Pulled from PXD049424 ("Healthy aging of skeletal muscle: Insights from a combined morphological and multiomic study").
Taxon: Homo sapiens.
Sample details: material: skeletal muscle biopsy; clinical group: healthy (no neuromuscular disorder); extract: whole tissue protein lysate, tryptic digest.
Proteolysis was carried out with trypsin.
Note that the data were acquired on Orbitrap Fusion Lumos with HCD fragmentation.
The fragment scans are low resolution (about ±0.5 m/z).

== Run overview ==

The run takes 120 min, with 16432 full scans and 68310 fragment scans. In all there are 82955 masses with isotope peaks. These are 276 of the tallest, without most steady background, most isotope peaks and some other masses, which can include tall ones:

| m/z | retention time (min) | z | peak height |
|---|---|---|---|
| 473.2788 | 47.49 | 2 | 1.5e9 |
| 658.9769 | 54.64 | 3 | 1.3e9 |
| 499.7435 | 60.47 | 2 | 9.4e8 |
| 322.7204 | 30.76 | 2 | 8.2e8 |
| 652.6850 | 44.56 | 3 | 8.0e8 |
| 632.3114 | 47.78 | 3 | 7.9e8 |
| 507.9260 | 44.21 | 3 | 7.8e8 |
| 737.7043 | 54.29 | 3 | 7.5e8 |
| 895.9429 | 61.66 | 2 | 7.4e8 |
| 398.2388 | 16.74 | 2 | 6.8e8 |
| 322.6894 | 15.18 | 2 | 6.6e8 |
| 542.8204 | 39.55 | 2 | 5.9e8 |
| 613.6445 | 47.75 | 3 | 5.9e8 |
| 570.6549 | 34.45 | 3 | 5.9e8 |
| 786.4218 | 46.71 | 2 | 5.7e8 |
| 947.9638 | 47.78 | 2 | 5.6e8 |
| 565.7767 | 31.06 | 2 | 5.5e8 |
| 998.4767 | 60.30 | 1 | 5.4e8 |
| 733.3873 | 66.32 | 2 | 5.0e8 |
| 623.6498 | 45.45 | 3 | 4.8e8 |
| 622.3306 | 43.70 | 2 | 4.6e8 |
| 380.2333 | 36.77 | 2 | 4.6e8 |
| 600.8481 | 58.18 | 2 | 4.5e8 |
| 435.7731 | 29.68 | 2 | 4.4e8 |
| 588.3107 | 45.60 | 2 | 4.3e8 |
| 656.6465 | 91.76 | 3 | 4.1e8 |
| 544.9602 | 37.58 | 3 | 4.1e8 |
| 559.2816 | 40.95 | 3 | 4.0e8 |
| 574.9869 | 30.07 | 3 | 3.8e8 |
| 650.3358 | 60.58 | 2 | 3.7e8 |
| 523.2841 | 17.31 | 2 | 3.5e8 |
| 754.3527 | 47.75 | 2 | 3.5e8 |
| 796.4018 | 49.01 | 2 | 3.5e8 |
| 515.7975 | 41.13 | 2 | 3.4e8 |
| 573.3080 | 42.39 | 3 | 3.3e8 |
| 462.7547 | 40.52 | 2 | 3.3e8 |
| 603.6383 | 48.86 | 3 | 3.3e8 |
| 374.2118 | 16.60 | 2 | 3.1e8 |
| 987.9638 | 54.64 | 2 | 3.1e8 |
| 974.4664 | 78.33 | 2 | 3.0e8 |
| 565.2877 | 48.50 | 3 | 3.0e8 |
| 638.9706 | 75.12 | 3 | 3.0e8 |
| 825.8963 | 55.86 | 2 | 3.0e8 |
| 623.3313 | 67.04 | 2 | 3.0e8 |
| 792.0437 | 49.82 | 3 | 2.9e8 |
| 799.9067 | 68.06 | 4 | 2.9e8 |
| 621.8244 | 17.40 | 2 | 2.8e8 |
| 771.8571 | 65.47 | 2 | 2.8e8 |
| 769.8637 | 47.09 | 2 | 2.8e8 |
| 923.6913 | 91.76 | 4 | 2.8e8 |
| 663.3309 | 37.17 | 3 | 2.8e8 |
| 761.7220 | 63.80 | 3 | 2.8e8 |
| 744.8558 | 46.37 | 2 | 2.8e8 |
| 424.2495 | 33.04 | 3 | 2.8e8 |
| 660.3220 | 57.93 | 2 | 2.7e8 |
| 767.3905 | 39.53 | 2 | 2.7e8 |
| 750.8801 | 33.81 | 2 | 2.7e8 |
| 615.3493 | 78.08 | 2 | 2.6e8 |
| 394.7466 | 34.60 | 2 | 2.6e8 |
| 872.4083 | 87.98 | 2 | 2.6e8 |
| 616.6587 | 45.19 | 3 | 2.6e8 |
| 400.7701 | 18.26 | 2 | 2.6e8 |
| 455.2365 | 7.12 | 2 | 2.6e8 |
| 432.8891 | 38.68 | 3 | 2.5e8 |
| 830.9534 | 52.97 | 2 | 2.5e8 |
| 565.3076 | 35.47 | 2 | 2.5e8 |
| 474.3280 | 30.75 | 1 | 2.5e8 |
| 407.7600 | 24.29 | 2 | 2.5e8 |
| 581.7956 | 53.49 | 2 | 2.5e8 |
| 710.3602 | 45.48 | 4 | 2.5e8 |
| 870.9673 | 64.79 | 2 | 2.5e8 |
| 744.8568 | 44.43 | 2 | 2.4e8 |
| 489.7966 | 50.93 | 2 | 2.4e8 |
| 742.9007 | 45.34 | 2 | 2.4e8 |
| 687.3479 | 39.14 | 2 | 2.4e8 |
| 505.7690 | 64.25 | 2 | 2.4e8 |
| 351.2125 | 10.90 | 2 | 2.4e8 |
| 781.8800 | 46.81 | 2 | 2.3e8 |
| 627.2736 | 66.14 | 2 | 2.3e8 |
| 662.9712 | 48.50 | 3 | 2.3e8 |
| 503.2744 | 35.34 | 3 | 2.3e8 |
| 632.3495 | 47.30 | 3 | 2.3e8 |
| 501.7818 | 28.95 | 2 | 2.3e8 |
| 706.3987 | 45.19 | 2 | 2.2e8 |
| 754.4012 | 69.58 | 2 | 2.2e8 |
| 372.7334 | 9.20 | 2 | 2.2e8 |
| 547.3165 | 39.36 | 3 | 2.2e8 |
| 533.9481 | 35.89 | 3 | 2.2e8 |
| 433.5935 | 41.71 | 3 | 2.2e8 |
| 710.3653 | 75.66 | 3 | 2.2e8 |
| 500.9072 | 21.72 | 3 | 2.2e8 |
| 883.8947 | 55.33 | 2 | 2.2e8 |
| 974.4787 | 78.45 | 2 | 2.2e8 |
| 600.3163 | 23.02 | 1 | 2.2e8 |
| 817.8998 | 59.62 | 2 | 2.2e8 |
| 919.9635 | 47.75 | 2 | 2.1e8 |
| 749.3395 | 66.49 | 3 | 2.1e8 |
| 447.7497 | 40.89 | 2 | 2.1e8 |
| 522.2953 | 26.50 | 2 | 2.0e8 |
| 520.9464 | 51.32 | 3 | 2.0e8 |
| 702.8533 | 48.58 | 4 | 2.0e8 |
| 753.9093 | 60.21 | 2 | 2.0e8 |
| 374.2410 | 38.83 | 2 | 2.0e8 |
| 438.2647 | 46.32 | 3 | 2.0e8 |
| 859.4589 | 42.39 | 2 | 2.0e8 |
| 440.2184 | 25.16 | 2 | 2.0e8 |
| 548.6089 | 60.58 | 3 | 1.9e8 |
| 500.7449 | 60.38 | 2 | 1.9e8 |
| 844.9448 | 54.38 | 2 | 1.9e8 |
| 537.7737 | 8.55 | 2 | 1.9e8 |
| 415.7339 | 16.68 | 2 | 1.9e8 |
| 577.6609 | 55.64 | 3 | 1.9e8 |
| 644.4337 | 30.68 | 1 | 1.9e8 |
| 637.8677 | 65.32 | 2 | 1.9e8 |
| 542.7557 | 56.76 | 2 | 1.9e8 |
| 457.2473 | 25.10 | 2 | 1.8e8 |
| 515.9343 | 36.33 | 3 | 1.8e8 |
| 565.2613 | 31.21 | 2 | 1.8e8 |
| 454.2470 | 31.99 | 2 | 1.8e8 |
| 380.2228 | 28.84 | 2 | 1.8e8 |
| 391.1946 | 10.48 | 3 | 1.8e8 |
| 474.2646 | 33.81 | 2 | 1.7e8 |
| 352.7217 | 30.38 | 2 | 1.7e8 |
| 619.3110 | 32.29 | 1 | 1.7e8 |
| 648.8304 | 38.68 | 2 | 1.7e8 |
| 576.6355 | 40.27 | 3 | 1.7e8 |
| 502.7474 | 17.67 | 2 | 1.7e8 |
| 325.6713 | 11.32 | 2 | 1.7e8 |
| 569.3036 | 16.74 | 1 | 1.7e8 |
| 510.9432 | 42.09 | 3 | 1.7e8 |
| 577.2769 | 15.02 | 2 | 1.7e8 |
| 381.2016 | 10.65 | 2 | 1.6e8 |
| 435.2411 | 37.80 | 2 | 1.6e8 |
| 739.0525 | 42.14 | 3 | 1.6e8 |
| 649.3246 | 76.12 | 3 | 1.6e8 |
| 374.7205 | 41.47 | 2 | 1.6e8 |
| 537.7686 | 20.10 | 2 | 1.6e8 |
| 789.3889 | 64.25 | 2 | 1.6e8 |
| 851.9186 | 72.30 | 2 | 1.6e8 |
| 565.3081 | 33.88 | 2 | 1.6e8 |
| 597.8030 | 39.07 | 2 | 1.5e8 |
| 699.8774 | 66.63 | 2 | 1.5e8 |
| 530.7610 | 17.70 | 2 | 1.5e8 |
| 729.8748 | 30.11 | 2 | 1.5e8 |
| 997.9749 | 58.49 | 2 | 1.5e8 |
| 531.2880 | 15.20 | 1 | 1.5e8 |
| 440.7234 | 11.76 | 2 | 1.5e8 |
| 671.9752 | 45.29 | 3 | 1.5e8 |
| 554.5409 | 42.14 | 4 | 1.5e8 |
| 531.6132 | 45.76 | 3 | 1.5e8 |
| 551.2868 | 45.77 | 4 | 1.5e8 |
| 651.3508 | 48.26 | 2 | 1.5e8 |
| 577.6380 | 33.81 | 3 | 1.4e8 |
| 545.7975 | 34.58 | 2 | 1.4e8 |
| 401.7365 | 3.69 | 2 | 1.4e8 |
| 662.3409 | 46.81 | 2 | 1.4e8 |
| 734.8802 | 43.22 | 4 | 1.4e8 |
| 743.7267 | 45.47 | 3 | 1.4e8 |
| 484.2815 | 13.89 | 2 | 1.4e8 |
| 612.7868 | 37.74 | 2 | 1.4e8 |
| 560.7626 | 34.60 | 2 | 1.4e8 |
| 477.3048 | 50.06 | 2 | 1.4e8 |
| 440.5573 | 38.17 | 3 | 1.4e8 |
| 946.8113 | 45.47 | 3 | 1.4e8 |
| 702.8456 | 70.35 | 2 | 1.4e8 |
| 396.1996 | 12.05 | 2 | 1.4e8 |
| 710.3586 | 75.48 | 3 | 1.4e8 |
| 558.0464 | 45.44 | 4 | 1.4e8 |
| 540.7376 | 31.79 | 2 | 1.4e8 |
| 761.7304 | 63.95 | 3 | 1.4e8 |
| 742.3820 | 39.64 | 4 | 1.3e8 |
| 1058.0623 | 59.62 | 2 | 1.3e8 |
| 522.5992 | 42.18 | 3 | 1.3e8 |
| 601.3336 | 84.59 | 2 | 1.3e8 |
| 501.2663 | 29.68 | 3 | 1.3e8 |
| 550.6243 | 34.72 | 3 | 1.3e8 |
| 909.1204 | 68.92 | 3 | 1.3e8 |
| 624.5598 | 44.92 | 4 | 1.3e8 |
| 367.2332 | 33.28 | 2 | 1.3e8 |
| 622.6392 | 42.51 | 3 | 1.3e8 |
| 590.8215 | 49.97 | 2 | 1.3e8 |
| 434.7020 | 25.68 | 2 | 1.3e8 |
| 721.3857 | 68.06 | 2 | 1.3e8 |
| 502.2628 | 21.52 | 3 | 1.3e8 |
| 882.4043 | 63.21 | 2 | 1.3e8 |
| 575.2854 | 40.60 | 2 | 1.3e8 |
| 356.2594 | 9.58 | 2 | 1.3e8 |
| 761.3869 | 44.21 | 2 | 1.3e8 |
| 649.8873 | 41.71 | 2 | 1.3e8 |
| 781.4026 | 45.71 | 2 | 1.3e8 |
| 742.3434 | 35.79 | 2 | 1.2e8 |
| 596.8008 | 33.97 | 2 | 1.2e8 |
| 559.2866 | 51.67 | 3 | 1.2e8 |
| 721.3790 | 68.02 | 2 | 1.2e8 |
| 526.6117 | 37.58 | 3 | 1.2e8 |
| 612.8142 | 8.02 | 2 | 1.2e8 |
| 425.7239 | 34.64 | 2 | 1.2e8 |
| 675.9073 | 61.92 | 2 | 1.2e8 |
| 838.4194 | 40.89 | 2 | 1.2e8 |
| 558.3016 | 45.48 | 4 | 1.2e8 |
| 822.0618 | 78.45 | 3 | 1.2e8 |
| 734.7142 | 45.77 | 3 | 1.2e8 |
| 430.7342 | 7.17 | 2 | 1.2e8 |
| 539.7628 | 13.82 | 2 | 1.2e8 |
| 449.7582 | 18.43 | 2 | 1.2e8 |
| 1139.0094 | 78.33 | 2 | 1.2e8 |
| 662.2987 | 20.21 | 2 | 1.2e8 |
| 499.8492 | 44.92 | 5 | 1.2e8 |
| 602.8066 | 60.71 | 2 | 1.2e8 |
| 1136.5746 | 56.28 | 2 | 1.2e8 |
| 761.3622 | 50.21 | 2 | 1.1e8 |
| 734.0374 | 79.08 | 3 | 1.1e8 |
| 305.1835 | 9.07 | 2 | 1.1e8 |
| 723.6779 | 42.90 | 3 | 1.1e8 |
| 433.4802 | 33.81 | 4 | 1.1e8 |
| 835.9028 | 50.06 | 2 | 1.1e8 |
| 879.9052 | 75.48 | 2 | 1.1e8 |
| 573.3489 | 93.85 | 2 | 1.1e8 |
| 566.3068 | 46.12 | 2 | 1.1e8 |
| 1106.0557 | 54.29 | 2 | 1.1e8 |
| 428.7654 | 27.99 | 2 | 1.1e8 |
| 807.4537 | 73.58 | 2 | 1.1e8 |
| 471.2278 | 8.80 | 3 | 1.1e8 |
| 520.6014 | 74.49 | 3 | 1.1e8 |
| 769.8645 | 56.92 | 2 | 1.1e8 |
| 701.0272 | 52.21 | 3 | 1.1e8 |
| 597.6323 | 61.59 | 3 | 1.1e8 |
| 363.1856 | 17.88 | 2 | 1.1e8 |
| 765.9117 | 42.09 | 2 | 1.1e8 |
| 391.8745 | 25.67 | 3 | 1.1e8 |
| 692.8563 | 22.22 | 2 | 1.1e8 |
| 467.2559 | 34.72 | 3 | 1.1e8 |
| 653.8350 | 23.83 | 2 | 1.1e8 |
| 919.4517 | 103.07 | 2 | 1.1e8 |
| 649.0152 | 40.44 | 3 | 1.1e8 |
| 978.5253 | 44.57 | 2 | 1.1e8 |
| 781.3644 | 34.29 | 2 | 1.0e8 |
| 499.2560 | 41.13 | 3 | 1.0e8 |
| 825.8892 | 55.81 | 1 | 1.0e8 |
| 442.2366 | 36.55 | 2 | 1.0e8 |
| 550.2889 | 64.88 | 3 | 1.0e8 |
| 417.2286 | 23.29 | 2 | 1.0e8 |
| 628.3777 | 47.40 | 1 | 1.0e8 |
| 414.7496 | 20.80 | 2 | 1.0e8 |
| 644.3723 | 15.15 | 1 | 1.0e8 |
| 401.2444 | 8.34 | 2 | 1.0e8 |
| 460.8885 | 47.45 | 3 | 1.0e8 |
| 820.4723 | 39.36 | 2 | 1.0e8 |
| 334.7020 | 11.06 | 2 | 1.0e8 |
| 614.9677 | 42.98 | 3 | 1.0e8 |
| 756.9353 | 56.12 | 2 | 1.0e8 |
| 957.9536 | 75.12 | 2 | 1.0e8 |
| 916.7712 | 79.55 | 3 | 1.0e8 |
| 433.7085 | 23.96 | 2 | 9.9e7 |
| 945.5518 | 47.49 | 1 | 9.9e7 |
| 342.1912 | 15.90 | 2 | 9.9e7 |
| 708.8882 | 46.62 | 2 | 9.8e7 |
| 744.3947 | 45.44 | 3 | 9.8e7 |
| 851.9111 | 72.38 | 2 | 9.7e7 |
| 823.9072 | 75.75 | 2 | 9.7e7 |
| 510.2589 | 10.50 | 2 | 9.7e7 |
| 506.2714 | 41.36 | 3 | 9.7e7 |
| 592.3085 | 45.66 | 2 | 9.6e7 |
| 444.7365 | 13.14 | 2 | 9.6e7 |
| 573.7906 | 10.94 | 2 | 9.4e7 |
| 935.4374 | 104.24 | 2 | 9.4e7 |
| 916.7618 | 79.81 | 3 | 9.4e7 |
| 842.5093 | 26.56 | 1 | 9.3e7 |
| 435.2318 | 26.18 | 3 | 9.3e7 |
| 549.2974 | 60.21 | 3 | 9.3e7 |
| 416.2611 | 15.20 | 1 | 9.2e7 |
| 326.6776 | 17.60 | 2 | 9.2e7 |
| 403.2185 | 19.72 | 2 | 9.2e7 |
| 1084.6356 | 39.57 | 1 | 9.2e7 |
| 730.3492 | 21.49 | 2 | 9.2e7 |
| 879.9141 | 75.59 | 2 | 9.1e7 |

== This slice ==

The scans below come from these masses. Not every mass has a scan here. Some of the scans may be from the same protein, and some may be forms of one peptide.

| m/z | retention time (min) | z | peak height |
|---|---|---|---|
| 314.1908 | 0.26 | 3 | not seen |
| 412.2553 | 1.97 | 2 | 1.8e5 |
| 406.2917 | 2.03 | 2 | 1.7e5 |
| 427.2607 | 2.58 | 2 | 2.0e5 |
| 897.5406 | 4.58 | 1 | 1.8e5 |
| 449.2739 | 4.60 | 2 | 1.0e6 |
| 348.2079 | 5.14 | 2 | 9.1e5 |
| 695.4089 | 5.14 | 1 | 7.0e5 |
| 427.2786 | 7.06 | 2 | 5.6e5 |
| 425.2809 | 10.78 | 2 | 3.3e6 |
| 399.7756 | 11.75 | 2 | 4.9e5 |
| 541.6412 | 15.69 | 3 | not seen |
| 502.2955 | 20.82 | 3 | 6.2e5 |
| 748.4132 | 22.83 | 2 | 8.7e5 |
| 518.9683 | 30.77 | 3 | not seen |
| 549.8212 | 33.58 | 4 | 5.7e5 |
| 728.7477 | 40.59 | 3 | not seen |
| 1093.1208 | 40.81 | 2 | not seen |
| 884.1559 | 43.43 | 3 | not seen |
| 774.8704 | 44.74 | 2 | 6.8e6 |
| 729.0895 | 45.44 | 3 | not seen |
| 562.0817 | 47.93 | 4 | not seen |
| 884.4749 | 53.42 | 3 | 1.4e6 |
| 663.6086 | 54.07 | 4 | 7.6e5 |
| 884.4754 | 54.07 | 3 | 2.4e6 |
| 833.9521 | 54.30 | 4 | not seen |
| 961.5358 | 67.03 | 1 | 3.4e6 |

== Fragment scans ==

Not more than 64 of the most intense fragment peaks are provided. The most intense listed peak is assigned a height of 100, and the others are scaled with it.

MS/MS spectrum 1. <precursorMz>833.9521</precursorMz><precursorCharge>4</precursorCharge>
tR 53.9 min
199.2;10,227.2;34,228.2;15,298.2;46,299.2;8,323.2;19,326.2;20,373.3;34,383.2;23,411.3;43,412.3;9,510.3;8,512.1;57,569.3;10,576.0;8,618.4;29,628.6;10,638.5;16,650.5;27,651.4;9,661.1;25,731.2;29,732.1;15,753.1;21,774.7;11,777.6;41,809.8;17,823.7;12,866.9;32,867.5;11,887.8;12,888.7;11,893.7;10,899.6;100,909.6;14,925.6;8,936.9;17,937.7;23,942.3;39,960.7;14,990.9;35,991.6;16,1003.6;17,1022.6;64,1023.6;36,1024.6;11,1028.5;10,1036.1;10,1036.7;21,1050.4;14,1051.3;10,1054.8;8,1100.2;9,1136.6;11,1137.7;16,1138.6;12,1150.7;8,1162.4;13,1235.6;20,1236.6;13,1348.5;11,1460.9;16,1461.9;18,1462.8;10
Peptide candidates:
1. KVPEAIPPKPES(ph)PPPEVPEVLPPKEVVPEK, good
From: a variant or close relative of Titin (TTN, Q8WZ42)
Assignments: 373.3 [y3] | 512.1 [y9 2+] | 628.6 [b12-H3PO4 2+ or y17 3+] | 638.5 [b6] | 661.1 [y18 3+] | 731.2 [y13 2+] | 774.7 [b14 2+] | 809.8 [p-H3PO4 4+] | 866.9 [y23 3+ or y24-H3PO4 3+] | 887.8 [b16 2+ or b17-H3PO4 2+] | 893.7 [y16 2+] | 925.6 [y8] | 942.3 [y17 2+] | 960.7 [b9 or y26 3+] | 990.9 [y18 2+] | 1022.6 [y9] | 1023.6 [y9 isotope] | 1036.1 [y28 3+] | 1050.4 [b19 2+ or b20-H3PO4 2+] | 1348.5 [y24 2+] | 1460.9 [y13]

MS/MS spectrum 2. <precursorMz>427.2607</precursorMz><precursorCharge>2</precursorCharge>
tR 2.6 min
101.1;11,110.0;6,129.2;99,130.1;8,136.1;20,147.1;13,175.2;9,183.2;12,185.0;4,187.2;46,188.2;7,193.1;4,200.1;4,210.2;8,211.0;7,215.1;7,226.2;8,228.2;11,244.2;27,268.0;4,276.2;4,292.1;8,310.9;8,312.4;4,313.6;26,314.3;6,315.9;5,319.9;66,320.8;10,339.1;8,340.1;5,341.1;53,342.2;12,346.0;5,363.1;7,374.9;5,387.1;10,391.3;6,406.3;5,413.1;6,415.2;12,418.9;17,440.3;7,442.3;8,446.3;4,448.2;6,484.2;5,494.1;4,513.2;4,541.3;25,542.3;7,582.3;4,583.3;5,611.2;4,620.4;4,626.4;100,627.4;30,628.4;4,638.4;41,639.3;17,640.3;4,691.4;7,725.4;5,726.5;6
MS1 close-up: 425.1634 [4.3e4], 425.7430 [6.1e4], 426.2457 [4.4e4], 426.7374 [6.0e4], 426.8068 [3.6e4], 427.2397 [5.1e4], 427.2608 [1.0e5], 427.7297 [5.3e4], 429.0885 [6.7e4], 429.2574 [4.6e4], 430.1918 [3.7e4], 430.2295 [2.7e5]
Peptide candidates:
1. KVPSTPPK, firm
From: a variant or close relative of Titin (TTN, Q8WZ42)
Assignments: 101.1 [a1] | 129.2 [y1-H2O] | 147.1 [y1] | 210.2 [b2-H2O] | 226.2 [y2-H2O] | 228.2 [b2] | 244.2 [y2] | 313.6 [y6 2+] | 341.1 [y3] | 442.3 [y4] | 626.4 [y6] | 627.4 [y6 isotope] | 725.4 [y7]

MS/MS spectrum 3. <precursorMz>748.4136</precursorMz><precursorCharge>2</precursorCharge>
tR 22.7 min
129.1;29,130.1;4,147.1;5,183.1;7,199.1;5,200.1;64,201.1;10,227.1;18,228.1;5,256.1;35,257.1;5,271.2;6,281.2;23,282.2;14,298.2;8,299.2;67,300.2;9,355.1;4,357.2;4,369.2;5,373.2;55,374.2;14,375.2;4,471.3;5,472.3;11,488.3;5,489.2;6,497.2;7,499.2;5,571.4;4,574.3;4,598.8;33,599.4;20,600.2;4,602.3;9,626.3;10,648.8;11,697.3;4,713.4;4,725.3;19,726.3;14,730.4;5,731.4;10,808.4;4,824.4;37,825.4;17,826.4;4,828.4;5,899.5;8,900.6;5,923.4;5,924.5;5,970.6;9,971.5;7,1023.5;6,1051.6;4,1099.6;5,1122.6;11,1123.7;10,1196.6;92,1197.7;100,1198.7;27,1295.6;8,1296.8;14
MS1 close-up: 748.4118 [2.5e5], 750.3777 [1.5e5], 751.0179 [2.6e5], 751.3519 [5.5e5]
Peptide candidates:
1. AKVPEAAQEVVPEK isolated at M+1, firm
From: a variant or close relative of Titin (TTN, Q8WZ42)
Assignments: 129.1 [y1-H2O] | 147.1 [y1] | 183.1 [b2-NH3] | 200.1 [b2] | 271.2 [a3] | 281.2 [b3-H2O] | 299.2 [b3] | 373.2 [y3] | 374.2 [y3 isotope] | 472.3 [y4] | 571.4 [y5] | 598.8 [y11 2+] | 648.8 [y12 2+] | 828.4 [y7] | 899.5 [y8] | 900.6 [y8 isotope] | 924.5 [b9] | 970.6 [y9] | 1023.5 [b10] | 1099.6 [y10] | 1122.6 [b11] | 1123.7 [b11 isotope] | 1196.6 [y11] | 1295.6 [y12]

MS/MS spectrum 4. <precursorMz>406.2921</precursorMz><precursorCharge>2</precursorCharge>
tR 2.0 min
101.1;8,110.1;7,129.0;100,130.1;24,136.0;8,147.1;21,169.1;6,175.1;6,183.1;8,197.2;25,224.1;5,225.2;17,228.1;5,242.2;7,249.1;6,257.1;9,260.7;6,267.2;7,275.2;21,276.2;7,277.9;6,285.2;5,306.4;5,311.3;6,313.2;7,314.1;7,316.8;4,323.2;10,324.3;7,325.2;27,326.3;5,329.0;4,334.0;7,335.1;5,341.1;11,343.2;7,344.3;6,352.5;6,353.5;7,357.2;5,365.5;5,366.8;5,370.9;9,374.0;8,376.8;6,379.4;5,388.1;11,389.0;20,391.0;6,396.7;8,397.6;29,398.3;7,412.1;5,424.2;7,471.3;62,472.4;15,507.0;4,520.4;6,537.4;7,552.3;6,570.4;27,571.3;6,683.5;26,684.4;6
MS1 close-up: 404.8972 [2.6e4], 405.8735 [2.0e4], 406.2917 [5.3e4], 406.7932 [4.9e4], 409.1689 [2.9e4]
Peptide candidates:
1. KLVPVKK, firm
From: a variant or close relative of Titin (TTN, Q8WZ42)
Assignments: 101.1 [a1] | 129.0 [y1-H2O] | 147.1 [y1] | 224.1 [b2-H2O] | 225.2 [b2-NH3] | 242.2 [b2] | 275.2 [y2] | 313.2 [a3] | 323.2 [b3-H2O] | 341.1 [b3] | 357.2 [y3-NH3] | 471.3 [y4] | 472.4 [y4 isotope] | 520.4 [b5-NH3] | 537.4 [b5] | 570.4 [y5] | 571.3 [y5 isotope] | 683.5 [y6] | 684.4 [y6 isotope]

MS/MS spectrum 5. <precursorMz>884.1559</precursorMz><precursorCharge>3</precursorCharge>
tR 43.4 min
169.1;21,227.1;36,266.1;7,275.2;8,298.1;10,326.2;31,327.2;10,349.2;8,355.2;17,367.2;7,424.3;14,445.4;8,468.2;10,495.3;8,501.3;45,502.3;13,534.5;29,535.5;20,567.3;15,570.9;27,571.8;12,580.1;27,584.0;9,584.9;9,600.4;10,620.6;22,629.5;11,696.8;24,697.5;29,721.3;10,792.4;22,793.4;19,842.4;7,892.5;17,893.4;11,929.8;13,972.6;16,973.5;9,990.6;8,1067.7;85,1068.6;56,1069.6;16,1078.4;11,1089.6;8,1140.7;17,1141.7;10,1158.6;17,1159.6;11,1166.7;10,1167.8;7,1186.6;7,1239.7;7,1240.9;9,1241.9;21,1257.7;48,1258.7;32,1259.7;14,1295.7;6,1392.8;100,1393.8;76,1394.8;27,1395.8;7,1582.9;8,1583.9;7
Peptide candidates:
1. APPTKPEAPPATVPEVPQEIVPEKK isolated at M+1, firm
From: a variant or close relative of Titin (TTN, Q8WZ42)
Assignments: 169.1 [b2] | 266.1 [b3] | 275.2 [y2] | 349.2 [b4-H2O] | 367.2 [b4] | 445.4 [b9 2+] | 495.3 [b5] | 501.3 [y4] | 502.3 [y4 isotope] | 534.5 [y9 2+] | 570.9 [b12-H2O 2+] | 580.1 [b12 2+] | 584.0 [y10 2+] | 600.4 [y5] | 620.6 [b13-H2O 2+] | 629.5 [b13 2+] | 696.8 [y12 2+] | 721.3 [b7] | 792.4 [b8] | 842.4 [y7] | 929.8 [y17 2+] | 1067.7 [y9] | 1068.6 [y9 isotope] | 1078.4 [y20 2+] | 1140.7 [b12-H2O] | 1141.7 [b12-H2O isotope] | 1158.6 [b12] | 1159.6 [b12 isotope] | 1166.7 [y10] | 1167.8 [y10 isotope] | 1239.7 [b13-H2O] | 1257.7 [b13] | 1258.7 [b13 isotope] | 1295.7 [y11] | 1392.8 [y12] | 1393.8 [y12 isotope] | 1582.9 [b16] | 1583.9 [b16 isotope]

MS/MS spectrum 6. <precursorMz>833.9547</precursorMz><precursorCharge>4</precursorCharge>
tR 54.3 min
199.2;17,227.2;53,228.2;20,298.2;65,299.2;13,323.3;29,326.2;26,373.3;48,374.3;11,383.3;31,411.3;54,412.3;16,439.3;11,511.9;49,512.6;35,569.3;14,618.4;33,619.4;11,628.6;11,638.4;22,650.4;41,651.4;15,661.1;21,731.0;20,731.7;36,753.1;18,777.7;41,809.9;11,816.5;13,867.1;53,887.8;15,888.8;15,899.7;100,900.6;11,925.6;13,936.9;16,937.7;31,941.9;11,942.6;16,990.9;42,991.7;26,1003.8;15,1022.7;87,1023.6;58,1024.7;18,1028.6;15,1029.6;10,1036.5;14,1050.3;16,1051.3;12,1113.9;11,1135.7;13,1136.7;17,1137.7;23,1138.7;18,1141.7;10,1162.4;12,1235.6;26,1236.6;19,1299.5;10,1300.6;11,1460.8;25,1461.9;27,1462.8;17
Same precursor as scan 1 and at about the same time. Recurring here: that scan's y8, y9, y9 2+, y13, y13 2+, y17 2+, y18 2+ and y18 3+.
Peptide candidates:
1. KVPEAIPPKPES(ph)PPPEVPEVLPPKEVVPEK, fair
From: a variant or close relative of Titin (TTN, Q8WZ42), if the peptide is right
Assignments: 373.3 [y3] | 374.3 [y3 isotope] | 511.9 [y9 2+] | 628.6 [b12-H3PO4 2+ or y17 3+] | 638.4 [b6] | 661.1 [y18 3+] | 731.0 [y13 2+] | 809.9 [p-H3PO4 4+] | 867.1 [y23 3+] | 925.6 [y8] | 941.9 [y17 2+] | 990.9 [y18 2+] | 1003.8 [y27 3+] | 1022.7 [y9] | 1023.6 [y9 isotope] | 1050.3 [b19 2+] | 1135.7 [y10] | 1299.5 [y24-H3PO4 2+ or y23 2+] | 1460.8 [y13] | 1461.9 [y13 isotope]

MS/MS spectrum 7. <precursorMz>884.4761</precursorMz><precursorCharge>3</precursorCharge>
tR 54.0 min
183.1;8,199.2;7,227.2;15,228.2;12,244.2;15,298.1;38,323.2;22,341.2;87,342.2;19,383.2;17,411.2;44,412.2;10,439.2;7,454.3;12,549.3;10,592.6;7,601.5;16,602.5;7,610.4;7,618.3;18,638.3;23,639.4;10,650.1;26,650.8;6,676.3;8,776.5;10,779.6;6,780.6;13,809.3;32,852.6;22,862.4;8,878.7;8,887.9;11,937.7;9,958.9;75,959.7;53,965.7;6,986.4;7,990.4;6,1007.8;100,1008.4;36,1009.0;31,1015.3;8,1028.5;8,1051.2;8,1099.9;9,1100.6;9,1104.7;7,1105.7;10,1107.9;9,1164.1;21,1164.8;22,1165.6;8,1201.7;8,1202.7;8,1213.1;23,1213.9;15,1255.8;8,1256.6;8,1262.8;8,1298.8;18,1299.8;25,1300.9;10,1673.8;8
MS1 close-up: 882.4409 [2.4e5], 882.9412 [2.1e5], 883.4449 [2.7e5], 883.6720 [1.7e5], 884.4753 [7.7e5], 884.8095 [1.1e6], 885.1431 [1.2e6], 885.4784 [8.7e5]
Compared with scan 1, the neutral mass is about 681.37 Da lighter. The peaks in common include scan 1's b6. Shifted by that mass, divided by the ion's charge: scan 1's y8 to 244.2 (y2 here), y9 to 341.2 (y3 here), y13 to 779.6 (y7 here), y18 2+ to 650.1 (y12 2+ here), y24 2+ to 1007.8 (y18 2+ here).
Peptide candidates:
1. KVPEAIPPKPES(ph)PPPEVPEVLPPK, good
From: a variant or close relative of Titin (TTN, Q8WZ42)
Assignments: 227.2 [y2-NH3] | 244.2 [y2] | 323.2 [y3-H2O] | 341.2 [y3] | 454.3 [b4 or y4] | 549.3 [b15 3+] | 601.5 [y11 2+ or y16-H2O 3+] | 610.4 [a6] | 638.3 [b6] | 639.4 [b6 isotope] | 650.1 [y12 2+] | 776.5 [y21 3+ or y22-H3PO4 3+] | 779.6 [y7] | 887.9 [b16 2+ or b17-H3PO4 2+] | 958.9 [y17 2+] | 1007.8 [y18 2+] | 1015.3 [y19-H3PO4 2+] | 1099.9 [y20 2+ or b20 2+] | 1104.7 [y10] | 1164.1 [y21 2+] | 1201.7 [y11] | 1213.1 [y22 2+ or y23-H3PO4 2+] | 1255.8 [b12-H3PO4] | 1256.6 [b12-H3PO4 isotope] | 1298.8 [y12] | 1673.8 [y15-H2O]

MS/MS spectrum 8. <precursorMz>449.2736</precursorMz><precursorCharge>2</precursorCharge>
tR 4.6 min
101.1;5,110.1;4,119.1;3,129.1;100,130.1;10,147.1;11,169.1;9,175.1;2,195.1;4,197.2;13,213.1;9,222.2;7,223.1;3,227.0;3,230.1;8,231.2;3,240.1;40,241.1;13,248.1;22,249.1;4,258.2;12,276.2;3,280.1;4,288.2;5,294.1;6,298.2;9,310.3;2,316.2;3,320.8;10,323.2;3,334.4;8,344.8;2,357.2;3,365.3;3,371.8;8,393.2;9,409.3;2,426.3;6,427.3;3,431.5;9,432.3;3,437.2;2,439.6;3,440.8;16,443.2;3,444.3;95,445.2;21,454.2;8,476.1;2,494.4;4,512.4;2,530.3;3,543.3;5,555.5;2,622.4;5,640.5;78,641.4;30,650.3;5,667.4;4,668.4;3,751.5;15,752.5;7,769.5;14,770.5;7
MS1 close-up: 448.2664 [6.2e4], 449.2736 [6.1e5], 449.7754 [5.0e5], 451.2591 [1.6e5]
Peptide candidates:
1. KEPVPVTK, firm
From: a variant or close relative of Titin (TTN, Q8WZ42)
Assignments: 101.1 [a1] | 129.1 [y1-H2O] | 147.1 [y1] | 240.1 [b2-H2O] | 248.1 [y2] | 258.2 [b2] | 320.8 [y6 2+] | 437.2 [b4-NH3] | 444.3 [y4] | 445.2 [y4 isotope] | 454.2 [b4] | 543.3 [y5] | 640.5 [y6] | 641.4 [y6 isotope] | 650.3 [b6] | 751.5 [b7] | 752.5 [b7 isotope] | 769.5 [y7] | 770.5 [y7 isotope]

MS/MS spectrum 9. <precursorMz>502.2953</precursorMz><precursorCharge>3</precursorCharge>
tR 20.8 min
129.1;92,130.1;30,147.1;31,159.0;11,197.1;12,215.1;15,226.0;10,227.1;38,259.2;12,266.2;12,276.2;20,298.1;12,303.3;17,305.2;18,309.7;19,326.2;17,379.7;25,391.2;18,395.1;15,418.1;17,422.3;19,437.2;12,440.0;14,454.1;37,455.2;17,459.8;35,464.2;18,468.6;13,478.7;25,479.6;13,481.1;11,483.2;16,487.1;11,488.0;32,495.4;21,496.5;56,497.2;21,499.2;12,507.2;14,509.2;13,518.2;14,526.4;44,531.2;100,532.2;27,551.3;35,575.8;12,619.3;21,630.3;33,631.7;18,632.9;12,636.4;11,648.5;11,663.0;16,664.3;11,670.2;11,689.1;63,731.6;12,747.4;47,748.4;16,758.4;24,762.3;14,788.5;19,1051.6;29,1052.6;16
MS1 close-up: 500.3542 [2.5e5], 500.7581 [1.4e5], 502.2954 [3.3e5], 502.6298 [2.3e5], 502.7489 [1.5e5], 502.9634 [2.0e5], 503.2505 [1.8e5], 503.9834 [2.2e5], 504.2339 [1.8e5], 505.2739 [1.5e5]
Peptide candidates:
1. KPEVPPVKVPEASK, firm
From: a variant or close relative of Titin (TTN, Q8WZ42)
Assignments: 129.1 [y1-H2O] | 147.1 [y1] | 226.0 [b2] | 266.2 [y5 2+] | 276.2 [b5 2+] | 305.2 [y3] | 379.7 [y7 2+] | 437.2 [b4-NH3] | 454.1 [b4] | 459.8 [y13 3+] | 478.7 [b9-H2O 2+] | 488.0 [b9 2+] | 496.5 [p-H2O 3+] | 526.4 [y10 2+] | 531.2 [y5] | 532.2 [y5 isotope] | 551.3 [b5] | 575.8 [y11 2+] | 630.3 [y6] | 636.4 [b12 2+] | 648.5 [b6] | 689.1 [y13 2+] | 747.4 [b7] | 748.4 [b7 isotope] | 758.4 [y7] | 1051.6 [y10] | 1052.6 [y10 isotope]

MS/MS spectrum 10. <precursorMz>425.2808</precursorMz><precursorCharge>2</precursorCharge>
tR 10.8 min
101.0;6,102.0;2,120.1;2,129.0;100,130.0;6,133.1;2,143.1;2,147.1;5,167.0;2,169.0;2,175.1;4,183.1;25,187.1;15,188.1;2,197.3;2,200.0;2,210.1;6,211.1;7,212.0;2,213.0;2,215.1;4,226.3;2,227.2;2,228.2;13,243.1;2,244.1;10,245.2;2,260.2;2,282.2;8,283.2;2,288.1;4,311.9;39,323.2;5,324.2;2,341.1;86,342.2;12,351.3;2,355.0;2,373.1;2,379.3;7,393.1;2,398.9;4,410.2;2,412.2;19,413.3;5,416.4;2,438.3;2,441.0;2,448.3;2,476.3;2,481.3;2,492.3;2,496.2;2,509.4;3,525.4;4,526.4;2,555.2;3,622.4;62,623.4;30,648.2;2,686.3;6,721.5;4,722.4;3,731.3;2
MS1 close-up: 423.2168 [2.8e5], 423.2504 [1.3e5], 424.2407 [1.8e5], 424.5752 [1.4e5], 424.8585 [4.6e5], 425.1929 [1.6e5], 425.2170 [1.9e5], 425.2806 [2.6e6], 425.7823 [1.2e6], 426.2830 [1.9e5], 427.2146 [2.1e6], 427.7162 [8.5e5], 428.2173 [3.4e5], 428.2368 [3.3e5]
Peptide candidates:
1. KVPLAPPK, firm
From: a variant or close relative of Titin (TTN, Q8WZ42)
Assignments: 101.0 [a1] | 129.0 [y1-H2O] | 147.1 [y1] | 210.1 [b2-H2O] | 211.1 [b2-NH3] | 227.2 [y2-NH3] | 228.2 [b2] | 244.1 [y2] | 311.9 [y6 2+] | 323.2 [y3-H2O] | 341.1 [y3] | 412.2 [y4] | 413.3 [y4 isotope] | 481.3 [a5] | 492.3 [b5-NH3] | 509.4 [b5] | 525.4 [y5] | 526.4 [y5 isotope] | 622.4 [y6] | 623.4 [y6 isotope] | 686.3 [b7-NH3] | 721.5 [y7]

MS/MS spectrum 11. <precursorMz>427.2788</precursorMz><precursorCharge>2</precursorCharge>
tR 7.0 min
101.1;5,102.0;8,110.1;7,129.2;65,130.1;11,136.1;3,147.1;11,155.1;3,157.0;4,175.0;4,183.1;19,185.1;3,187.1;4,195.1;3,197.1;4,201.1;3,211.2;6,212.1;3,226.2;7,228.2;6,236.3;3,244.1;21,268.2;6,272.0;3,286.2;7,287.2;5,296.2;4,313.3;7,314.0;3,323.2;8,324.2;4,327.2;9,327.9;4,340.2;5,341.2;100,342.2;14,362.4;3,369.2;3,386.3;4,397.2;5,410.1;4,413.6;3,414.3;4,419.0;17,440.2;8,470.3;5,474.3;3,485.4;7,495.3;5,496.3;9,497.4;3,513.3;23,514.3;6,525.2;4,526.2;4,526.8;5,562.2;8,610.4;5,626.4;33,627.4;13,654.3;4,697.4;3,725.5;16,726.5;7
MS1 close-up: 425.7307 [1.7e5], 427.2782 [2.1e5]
Peptide candidates:
1. KVSVVPPK, firm
From: a variant or close relative of Titin (TTN, Q8WZ42)
Assignments: 101.1 [a1] | 129.2 [y1-H2O] | 147.1 [y1] | 211.2 [b2-NH3] | 226.2 [y2-H2O] | 228.2 [b2] | 244.1 [y2] | 323.2 [y3-H2O] | 341.2 [y3] | 386.3 [a4] | 397.2 [b4-NH3] | 414.3 [b4] | 440.2 [y4] | 485.4 [a5] | 495.3 [b5-H2O] | 496.3 [b5-NH3] | 497.4 [b5-NH3 isotope] | 513.3 [b5] | 514.3 [b5 isotope] | 610.4 [b6] | 626.4 [y6] | 627.4 [y6 isotope] | 725.5 [y7] | 726.5 [y7 isotope]

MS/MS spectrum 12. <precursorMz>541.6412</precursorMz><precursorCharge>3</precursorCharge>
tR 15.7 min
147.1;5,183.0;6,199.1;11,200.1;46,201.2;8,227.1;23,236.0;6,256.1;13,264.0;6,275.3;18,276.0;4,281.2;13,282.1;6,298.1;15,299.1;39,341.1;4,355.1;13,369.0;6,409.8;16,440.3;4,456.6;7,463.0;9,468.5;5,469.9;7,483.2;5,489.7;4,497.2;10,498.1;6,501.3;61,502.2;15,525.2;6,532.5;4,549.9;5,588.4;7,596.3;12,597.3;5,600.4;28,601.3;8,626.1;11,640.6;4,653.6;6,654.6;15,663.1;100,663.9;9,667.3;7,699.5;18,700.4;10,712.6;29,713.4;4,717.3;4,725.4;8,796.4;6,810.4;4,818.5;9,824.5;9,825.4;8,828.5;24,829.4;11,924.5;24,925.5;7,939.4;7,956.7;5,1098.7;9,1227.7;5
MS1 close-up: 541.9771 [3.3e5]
Peptide candidates:
1. AKVPEAAQEVVPEKK, firm
From: a variant or close relative of Titin (TTN, Q8WZ42)
Assignments: 147.1 [y1] | 183.0 [b2-NH3] | 199.1 [b4 2+] | 200.1 [b2] | 275.3 [y2] | 281.2 [b3-H2O] | 299.1 [b3] | 463.0 [b9 2+] | 483.2 [y4-H2O] | 501.3 [y4] | 502.2 [y4 isotope] | 525.2 [b5] | 549.9 [y10 2+] | 596.3 [b6] | 597.3 [b6 isotope] | 600.4 [y5] | 663.1 [y12 2+] | 667.3 [b7] | 699.5 [y6] | 700.4 [y6 isotope] | 712.6 [y13 2+] | 828.5 [y7] | 829.4 [y7 isotope] | 924.5 [b9] | 925.5 [b9 isotope] | 956.7 [y8] | 1098.7 [y10] | 1227.7 [y11]

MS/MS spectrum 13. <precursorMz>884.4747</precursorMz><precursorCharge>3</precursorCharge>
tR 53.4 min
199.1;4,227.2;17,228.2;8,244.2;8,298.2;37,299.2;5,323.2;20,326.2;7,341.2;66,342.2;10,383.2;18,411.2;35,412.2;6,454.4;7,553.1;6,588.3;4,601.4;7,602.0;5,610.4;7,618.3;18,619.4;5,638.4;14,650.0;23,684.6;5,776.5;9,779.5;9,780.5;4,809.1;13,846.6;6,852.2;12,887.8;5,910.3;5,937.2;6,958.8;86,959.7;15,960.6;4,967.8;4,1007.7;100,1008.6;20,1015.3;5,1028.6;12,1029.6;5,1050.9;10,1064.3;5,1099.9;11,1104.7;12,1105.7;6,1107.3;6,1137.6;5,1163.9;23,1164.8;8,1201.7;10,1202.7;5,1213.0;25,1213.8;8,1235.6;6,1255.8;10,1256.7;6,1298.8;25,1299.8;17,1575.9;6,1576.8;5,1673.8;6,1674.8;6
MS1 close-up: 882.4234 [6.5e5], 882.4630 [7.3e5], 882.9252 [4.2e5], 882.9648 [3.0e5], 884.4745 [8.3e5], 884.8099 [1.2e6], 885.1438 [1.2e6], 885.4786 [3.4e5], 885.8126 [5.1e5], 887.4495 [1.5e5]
Same precursor as scan 7. Recurring here: scan 7's b6, y2, y3, y7, y10, y11, y12 and y12 2+.
Peptide candidates:
1. KVPEAIPPKPES(ph)PPPEVPEVLPPK, good
From: a variant or close relative of Titin (TTN, Q8WZ42)
Assignments: 227.2 [y2-NH3] | 244.2 [y2] | 323.2 [y3-H2O] | 341.2 [y3] | 553.1 [y10 2+] | 610.4 [a6] | 638.4 [b6] | 650.0 [y12 2+] | 684.6 [y13-H3PO4 2+] | 779.5 [y7] | 780.5 [y7 isotope] | 809.1 [y22 3+ or y23-H3PO4 3+] | 846.6 [y15 2+] | 852.2 [p-H3PO4 3+] | 958.8 [y17 2+ or y18-H3PO4 2+] | 960.6 [b9] | 1007.7 [y18 2+ or y9] | 1015.3 [y19-H3PO4 2+] | 1050.9 [b20-H3PO4 2+ or y20-H3PO4 2+] | 1064.3 [y19 2+] | 1099.9 [y20 2+ or b20 2+] | 1104.7 [y10] | 1105.7 [y10 isotope] | 1107.3 [b21-H3PO4 2+] | 1163.9 [y22-H3PO4 2+ or y21 2+] | 1201.7 [y11] | 1202.7 [y11 isotope] | 1213.0 [y22 2+] | 1255.8 [b12-H3PO4] | 1256.7 [b12-H3PO4 isotope] | 1298.8 [y12] | 1299.8 [y12 isotope] | 1673.8 [y15-H2O]

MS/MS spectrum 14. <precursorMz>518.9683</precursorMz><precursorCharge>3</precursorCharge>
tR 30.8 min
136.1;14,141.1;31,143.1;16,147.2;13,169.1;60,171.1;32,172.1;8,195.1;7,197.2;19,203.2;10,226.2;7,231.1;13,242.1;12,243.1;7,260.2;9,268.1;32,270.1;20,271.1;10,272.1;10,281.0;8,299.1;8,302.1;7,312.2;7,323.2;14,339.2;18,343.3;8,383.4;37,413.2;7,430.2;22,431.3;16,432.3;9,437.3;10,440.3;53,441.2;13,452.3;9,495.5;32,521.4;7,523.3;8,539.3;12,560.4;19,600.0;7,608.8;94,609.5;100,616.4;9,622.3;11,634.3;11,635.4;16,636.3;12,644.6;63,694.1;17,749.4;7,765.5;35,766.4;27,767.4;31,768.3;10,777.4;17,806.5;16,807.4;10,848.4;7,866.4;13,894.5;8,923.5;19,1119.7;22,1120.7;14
Peptide candidates:
1. APVAPPKEPEVPPVK, firm
From: a variant or close relative of Titin (TTN, Q8WZ42)
Assignments: 141.1 [a2] | 147.2 [y1] | 169.1 [b2] | 268.1 [b3] | 339.2 [b4] | 343.3 [y3] | 383.4 [y7 2+] | 430.2 [y12 3+] | 440.3 [y4] | 441.2 [y4 isotope] | 495.5 [y14 3+] | 521.4 [y5-H2O] | 539.3 [y5] | 560.4 [y10 2+] | 600.0 [y11-H2O 2+] | 608.8 [y11 2+] | 635.4 [y12-H2O 2+] | 644.6 [y12 2+] | 694.1 [y13 2+] | 765.5 [y7] | 894.5 [y8] | 1119.7 [y10] | 1120.7 [y10 isotope]

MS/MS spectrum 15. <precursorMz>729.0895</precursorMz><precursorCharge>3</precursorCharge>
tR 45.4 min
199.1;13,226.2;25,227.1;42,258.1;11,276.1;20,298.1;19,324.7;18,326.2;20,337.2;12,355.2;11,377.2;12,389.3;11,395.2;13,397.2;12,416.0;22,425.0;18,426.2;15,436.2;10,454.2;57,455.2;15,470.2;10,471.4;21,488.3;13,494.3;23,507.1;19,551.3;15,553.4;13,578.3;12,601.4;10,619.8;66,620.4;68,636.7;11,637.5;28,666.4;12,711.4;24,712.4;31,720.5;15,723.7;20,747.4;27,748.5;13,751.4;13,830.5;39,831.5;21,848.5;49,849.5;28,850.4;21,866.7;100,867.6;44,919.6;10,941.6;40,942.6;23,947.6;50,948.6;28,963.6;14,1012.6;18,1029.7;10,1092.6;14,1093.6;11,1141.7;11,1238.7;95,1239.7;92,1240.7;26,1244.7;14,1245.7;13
Peptide candidates:
1. KPEVPPVTVPEAPKEVVLEK, firm
From: a variant or close relative of Titin (TTN, Q8WZ42)
Assignments: 226.2 [b2] | 276.1 [y2] | 324.7 [b6 2+] | 337.2 [b3-H2O] | 355.2 [b3] | 389.3 [y3] | 425.0 [b8 2+] | 436.2 [b4-H2O] | 454.2 [b4] | 455.2 [b4 isotope] | 471.4 [y8 2+ or y4-NH3] | 488.3 [y4] | 551.3 [b5] | 578.3 [y16 3+ or b11-H2O 2+] | 619.8 [y11 2+] | 747.4 [b7] | 748.5 [b7 isotope] | 830.5 [b8-H2O] | 831.5 [b8-H2O isotope] | 848.5 [b8] | 866.7 [y16 2+] | 919.6 [a9] | 941.6 [y8] | 942.6 [y8 isotope] | 947.6 [b9] | 948.6 [b9 isotope] | 1012.6 [y9] | 1141.7 [y10] | 1238.7 [y11] | 1239.7 [y11 isotope] | 1244.7 [b12] | 1245.7 [b12 isotope]

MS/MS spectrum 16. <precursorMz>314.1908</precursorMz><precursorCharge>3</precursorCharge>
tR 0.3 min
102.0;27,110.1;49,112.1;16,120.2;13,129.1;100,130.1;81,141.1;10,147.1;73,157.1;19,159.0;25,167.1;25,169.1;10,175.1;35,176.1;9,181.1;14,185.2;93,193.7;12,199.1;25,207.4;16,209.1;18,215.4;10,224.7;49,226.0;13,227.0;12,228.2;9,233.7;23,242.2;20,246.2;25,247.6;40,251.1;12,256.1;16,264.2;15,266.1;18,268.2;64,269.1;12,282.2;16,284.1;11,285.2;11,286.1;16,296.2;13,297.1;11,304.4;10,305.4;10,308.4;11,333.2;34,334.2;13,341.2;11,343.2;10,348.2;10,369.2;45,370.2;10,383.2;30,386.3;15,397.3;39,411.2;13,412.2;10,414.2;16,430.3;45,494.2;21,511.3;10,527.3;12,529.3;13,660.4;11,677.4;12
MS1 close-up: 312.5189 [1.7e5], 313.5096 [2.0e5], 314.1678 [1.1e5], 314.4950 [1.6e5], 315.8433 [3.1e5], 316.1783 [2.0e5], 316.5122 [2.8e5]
Peptide candidates:
1. KREPPSVK, firm
From: a variant or close relative of Titin (TTN, Q8WZ42)
Assignments: 129.1 [y1-H2O] | 147.1 [y1] | 246.2 [y2] | 256.1 [b4 2+] | 264.2 [y5 2+] | 285.2 [b2] | 308.4 [p-H2O 3+] | 333.2 [y3] | 348.2 [b6 2+] | 386.3 [a3] | 414.2 [b3] | 430.3 [y4] | 511.3 [b4] | 527.3 [y5]

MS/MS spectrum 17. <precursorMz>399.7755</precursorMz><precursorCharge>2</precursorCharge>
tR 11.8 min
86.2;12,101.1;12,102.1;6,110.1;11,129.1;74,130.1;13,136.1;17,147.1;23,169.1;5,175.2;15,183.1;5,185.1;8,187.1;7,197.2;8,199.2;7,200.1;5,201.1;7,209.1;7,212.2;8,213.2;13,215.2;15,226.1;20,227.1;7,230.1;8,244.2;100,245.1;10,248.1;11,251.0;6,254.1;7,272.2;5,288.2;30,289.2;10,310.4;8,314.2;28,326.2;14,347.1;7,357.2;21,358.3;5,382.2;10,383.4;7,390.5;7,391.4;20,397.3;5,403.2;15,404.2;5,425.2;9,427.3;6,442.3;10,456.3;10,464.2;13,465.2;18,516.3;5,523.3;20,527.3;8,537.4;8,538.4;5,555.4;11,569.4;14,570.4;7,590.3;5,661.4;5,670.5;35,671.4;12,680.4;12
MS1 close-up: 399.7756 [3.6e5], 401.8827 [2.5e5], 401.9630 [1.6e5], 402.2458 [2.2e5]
Peptide candidates:
1. KTLVLPK, firm
From: a variant or close relative of Titin (TTN, Q8WZ42)
Assignments: 86.2 [immonium L/I] | 101.1 [a1] | 129.1 [y1-H2O] | 147.1 [y1] | 212.2 [b2-H2O] | 213.2 [b2-NH3] | 226.1 [y2-H2O] | 230.1 [b2] | 244.2 [y2] | 326.2 [b3-NH3] | 357.2 [y3] | 358.3 [y3 isotope] | 442.3 [b4] | 456.3 [y4] | 537.4 [b5-H2O] | 555.4 [b5] | 569.4 [y5] | 570.4 [y5 isotope] | 670.5 [y6] | 671.4 [y6 isotope]

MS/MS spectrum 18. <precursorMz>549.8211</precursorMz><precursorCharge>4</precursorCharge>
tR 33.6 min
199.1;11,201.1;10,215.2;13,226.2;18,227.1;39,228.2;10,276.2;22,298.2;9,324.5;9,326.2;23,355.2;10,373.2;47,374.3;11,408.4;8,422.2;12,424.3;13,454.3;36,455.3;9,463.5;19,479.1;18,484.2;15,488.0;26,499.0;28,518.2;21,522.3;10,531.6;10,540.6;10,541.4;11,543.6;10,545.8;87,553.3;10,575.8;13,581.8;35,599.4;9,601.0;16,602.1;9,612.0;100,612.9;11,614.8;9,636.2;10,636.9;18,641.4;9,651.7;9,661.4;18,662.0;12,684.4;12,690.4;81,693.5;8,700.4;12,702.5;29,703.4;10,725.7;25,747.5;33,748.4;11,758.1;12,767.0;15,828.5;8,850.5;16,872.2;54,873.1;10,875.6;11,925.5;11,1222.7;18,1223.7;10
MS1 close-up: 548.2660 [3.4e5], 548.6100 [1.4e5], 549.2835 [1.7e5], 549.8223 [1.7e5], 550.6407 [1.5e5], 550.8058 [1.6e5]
Peptide candidates:
1. KPEVPPVKVPEAPKEVVPEK, firm
From: a variant or close relative of Titin (TTN, Q8WZ42)
Assignments: 226.2 [b2] | 276.2 [y2] | 355.2 [b3 or y3-H2O] | 373.2 [y3] | 454.3 [b4] | 463.5 [y8 2+] | 488.0 [b9 2+] | 499.0 [y9 2+] | 553.3 [y5-H2O] | 581.8 [y16 3+] | 601.0 [b11 2+] | 612.0 [y11 2+] | 661.4 [y12 2+] | 690.4 [y19 3+] | 700.4 [y6] | 725.7 [y13 2+] | 747.5 [b7] | 748.4 [b7 isotope] | 828.5 [y7] | 872.2 [y16 2+] | 875.6 [b8] | 925.5 [y8] | 1222.7 [y11] | 1223.7 [y11 isotope]

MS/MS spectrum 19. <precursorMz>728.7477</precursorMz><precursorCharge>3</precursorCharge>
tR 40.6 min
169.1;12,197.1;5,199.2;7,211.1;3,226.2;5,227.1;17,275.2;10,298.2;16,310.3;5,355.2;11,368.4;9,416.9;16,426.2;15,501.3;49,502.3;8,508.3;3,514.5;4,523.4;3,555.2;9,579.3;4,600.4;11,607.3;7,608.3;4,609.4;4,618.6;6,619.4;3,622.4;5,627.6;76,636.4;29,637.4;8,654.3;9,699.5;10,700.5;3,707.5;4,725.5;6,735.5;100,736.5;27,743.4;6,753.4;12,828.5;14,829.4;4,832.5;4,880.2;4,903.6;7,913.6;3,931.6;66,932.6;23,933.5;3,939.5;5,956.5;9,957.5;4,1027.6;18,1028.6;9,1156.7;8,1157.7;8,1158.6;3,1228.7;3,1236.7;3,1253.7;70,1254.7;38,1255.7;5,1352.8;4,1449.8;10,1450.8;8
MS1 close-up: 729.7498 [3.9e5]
Peptide candidates:
1. KPEAPIVPVPEAQEVVPEKK, firm
From: a variant or close relative of Titin (TTN, Q8WZ42)
Assignments: 226.2 [b2] | 275.2 [y2] | 355.2 [b3] | 368.4 [b7 2+] | 416.9 [b8 2+] | 426.2 [b4] | 501.3 [y4] | 502.3 [y4 isotope] | 514.5 [y9 2+] | 523.4 [b5] | 600.4 [y5] | 627.6 [y11 2+] | 636.4 [b6] | 637.4 [b6 isotope] | 699.5 [y6] | 700.5 [y6 isotope] | 707.5 [a7] | 725.5 [y13 2+] | 735.5 [b7] | 736.5 [b7 isotope] | 743.4 [b14 2+] | 828.5 [y7] | 829.4 [y7 isotope] | 832.5 [b8] | 880.2 [y16 2+] | 903.6 [a9] | 913.6 [b9-H2O] | 931.6 [b9] | 932.6 [b9 isotope] | 939.5 [y8-NH3] | 956.5 [y8] | 957.5 [y8 isotope] | 1027.6 [y9] | 1156.7 [y10] | 1157.7 [b11] | 1158.6 [b11 isotope] | 1228.7 [b12] | 1236.7 [y11-NH3] | 1253.7 [y11] | 1254.7 [y11 isotope] | 1352.8 [y12] | 1449.8 [y13] | 1450.8 [y13 isotope]

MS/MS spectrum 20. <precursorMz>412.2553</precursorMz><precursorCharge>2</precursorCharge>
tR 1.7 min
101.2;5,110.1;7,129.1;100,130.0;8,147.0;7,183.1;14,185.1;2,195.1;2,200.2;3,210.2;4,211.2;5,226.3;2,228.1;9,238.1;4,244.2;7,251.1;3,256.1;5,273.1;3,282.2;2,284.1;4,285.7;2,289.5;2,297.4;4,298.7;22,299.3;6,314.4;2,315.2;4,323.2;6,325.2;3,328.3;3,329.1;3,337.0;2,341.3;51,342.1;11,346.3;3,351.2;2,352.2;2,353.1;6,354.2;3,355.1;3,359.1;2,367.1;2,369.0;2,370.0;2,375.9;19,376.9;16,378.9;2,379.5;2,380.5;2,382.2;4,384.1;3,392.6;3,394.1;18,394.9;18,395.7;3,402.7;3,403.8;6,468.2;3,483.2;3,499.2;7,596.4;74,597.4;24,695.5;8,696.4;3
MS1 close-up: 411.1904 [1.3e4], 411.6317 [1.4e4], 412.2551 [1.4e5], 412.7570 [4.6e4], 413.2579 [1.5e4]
Peptide candidates:
1. KVPSAPPK, firm
From: a variant or close relative of Titin (TTN, Q8WZ42)
Assignments: 101.2 [a1] | 129.1 [y1-H2O] | 147.0 [y1] | 200.2 [a2] | 210.2 [b2-H2O] | 211.2 [b2-NH3] | 228.1 [b2] | 244.2 [y2] | 298.7 [y6 2+] | 323.2 [y3-H2O] | 325.2 [b3] | 341.3 [y3] | 483.2 [b5] | 499.2 [y5] | 596.4 [y6] | 597.4 [y6 isotope] | 695.5 [y7] | 696.4 [y7 isotope]

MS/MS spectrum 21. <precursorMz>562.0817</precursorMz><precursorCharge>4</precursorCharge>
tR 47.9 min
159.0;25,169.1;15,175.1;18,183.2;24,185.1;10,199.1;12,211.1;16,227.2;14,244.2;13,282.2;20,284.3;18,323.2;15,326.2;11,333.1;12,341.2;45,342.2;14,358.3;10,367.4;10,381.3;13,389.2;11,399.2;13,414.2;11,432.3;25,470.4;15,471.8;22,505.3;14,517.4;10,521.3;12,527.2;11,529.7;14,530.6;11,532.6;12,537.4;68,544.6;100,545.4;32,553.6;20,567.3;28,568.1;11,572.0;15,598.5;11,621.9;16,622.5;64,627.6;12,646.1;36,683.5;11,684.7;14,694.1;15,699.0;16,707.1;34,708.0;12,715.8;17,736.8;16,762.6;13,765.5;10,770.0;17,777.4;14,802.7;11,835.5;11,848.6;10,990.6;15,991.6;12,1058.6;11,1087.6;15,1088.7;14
Peptide candidates:
1. VPLAPPKEPEVPPVKVPEPPK isolated at M+1, firm
From: a variant or close relative of Titin (TTN, Q8WZ42)
Assignments: 169.1 [a2] | 227.2 [y2-NH3] | 244.2 [y2] | 282.2 [a3] | 284.3 [y5 2+] | 323.2 [y3-H2O] | 341.2 [y3] | 381.3 [b4] | 470.4 [y4] | 529.7 [b10 2+] | 544.6 [y10 2+] | 567.3 [y5] | 568.1 [y5 isotope] | 622.5 [y17 3+] | 646.1 [y18 3+] | 707.1 [y13 2+] | 777.4 [y7-NH3] | 835.5 [y15 2+] | 990.6 [y9] | 991.6 [y9 isotope] | 1058.6 [b10] | 1087.6 [y10]

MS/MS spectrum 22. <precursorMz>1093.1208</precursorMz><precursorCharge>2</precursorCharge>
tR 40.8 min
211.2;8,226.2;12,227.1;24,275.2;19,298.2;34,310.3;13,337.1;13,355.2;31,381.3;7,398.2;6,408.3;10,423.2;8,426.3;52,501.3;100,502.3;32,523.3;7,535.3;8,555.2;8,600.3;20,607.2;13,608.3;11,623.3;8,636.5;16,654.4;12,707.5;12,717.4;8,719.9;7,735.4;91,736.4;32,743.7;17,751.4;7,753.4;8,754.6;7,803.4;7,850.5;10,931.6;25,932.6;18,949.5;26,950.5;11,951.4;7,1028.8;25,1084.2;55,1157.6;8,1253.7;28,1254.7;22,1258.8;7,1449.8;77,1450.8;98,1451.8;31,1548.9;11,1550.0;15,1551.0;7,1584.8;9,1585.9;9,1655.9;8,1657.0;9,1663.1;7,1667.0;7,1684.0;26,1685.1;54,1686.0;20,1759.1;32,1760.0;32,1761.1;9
Peptide candidates:
1. KPEAPIVPVPEAQEVVPEKK isolated at M+1, firm
From: a variant or close relative of Titin (TTN, Q8WZ42)
Assignments: 226.2 [b2] | 275.2 [y2] | 337.1 [b3-H2O] | 355.2 [b3] | 398.2 [a4] | 408.3 [b4-H2O] | 426.3 [b4] | 501.3 [y4] | 502.3 [y4 isotope] | 523.3 [b5] | 600.3 [y5] | 636.5 [b6] | 707.5 [a7] | 717.4 [b7-H2O] | 735.4 [b7] | 736.4 [b7 isotope] | 743.7 [b14 2+] | 931.6 [b9] | 932.6 [b9 isotope] | 1028.8 [y19 2+ or b10] | 1157.6 [b11] | 1253.7 [y11] | 1254.7 [y11 isotope] | 1449.8 [y13] | 1548.9 [y14] | 1584.8 [b15] | 1585.9 [b15 isotope] | 1667.0 [b16-NH3] | 1684.0 [b16] | 1759.1 [y16] | 1760.0 [y16 isotope]

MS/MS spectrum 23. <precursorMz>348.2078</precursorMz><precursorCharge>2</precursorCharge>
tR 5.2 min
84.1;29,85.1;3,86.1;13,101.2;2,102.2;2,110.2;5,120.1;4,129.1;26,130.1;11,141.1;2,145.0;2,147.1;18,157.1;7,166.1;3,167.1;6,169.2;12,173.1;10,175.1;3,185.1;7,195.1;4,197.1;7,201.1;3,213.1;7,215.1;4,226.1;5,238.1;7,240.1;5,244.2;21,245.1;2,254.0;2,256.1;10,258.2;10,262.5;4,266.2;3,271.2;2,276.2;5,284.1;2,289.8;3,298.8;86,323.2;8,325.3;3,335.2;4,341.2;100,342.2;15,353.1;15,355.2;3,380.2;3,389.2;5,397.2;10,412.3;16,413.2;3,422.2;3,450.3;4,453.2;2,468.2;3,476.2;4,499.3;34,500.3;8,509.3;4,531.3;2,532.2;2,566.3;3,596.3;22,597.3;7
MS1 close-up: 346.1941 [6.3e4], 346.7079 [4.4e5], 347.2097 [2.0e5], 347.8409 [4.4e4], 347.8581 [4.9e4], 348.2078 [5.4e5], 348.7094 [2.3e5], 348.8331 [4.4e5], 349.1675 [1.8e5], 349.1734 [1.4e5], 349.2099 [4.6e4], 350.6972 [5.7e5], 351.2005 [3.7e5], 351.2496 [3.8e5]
Relative to scan 20, the neutral mass is about 128.09 Da lighter. Recurring here: that scan's y1, y2, y3, y5, y6 and y6 2+. Shifted by that mass: scan 20's b3 to 197.1 (b2 here), b5 to 355.2 (b4 here).
Peptide candidates:
1. VPSAPPK, good
From: a variant or close relative of Titin (TTN, Q8WZ42)
Assignments: 129.1 [y1-H2O] | 147.1 [y1] | 169.2 [a2] | 197.1 [b2] | 226.1 [y2-H2O] | 244.2 [y2] | 256.1 [a3] | 266.2 [b3-H2O] | 284.1 [b3] | 298.8 [y6 2+] | 323.2 [y3-H2O] | 341.2 [y3] | 355.2 [b4] | 412.3 [y4] | 413.2 [y4 isotope] | 499.3 [y5] | 500.3 [y5 isotope] | 531.3 [b6-H2O] | 596.3 [y6] | 597.3 [y6 isotope]

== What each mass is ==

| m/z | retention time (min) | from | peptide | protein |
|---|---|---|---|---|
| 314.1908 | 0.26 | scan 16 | KREPPSVK | a variant or close relative of TTN |
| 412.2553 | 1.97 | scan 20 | KVPSAPPK | a variant or close relative of TTN |
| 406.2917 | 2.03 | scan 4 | KLVPVKK | a variant or close relative of TTN |
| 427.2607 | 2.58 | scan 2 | KVPSTPPK | a variant or close relative of TTN |
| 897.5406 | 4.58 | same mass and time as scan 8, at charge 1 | KEPVPVTK | a variant or close relative of TTN |
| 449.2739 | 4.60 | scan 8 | KEPVPVTK | a variant or close relative of TTN |
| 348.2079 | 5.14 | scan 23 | VPSAPPK | a variant or close relative of TTN |
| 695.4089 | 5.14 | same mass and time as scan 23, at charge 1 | VPSAPPK | a variant or close relative of TTN |
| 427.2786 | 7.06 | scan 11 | KVSVVPPK | a variant or close relative of TTN |
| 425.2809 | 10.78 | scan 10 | KVPLAPPK | a variant or close relative of TTN |
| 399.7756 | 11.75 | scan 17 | KTLVLPK | a variant or close relative of TTN |
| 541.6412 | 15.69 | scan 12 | AKVPEAAQEVVPEKK | a variant or close relative of TTN |
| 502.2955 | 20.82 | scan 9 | KPEVPPVKVPEASK | a variant or close relative of TTN |
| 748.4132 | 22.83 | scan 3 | AKVPEAAQEVVPEK isolated at M+1 | a variant or close relative of TTN |
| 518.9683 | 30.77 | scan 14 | APVAPPKEPEVPPVK | a variant or close relative of TTN |
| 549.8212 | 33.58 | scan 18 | KPEVPPVKVPEAPKEVVPEK | a variant or close relative of TTN |
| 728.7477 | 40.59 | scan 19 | KPEAPIVPVPEAQEVVPEKK | a variant or close relative of TTN |
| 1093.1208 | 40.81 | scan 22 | KPEAPIVPVPEAQEVVPEKK isolated at M+1 | a variant or close relative of TTN |
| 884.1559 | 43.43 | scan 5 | APPTKPEAPPATVPEVPQEIVPEKK isolated at M+1 | a variant or close relative of TTN |
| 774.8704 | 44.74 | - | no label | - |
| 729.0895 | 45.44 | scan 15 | KPEVPPVTVPEAPKEVVLEK | a variant or close relative of TTN |
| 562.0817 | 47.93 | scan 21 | VPLAPPKEPEVPPVKVPEPPK isolated at M+1 | a variant or close relative of TTN |
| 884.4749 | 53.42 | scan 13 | KVPEAIPPKPES(ph)PPPEVPEVLPPK | a variant or close relative of TTN |
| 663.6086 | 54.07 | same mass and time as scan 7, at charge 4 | KVPEAIPPKPES(ph)PPPEVPEVLPPK | a variant or close relative of TTN |
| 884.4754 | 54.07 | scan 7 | KVPEAIPPKPES(ph)PPPEVPEVLPPK | a variant or close relative of TTN |
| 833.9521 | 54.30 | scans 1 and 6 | KVPEAIPPKPES(ph)PPPEVPEVLPPKEVVPEK | a variant or close relative of TTN |
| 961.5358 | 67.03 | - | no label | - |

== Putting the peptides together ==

- Scans 1, 2, 3, 4, 5, 7, 8, 9, 10, 11, 12, 13, 14, 15, 16, 17, 18, 19, 20, 21, 22 and 23: 20 peptides of Titin (TTN, Q8WZ42) or of its close relatives. Scan 6 may belong here too.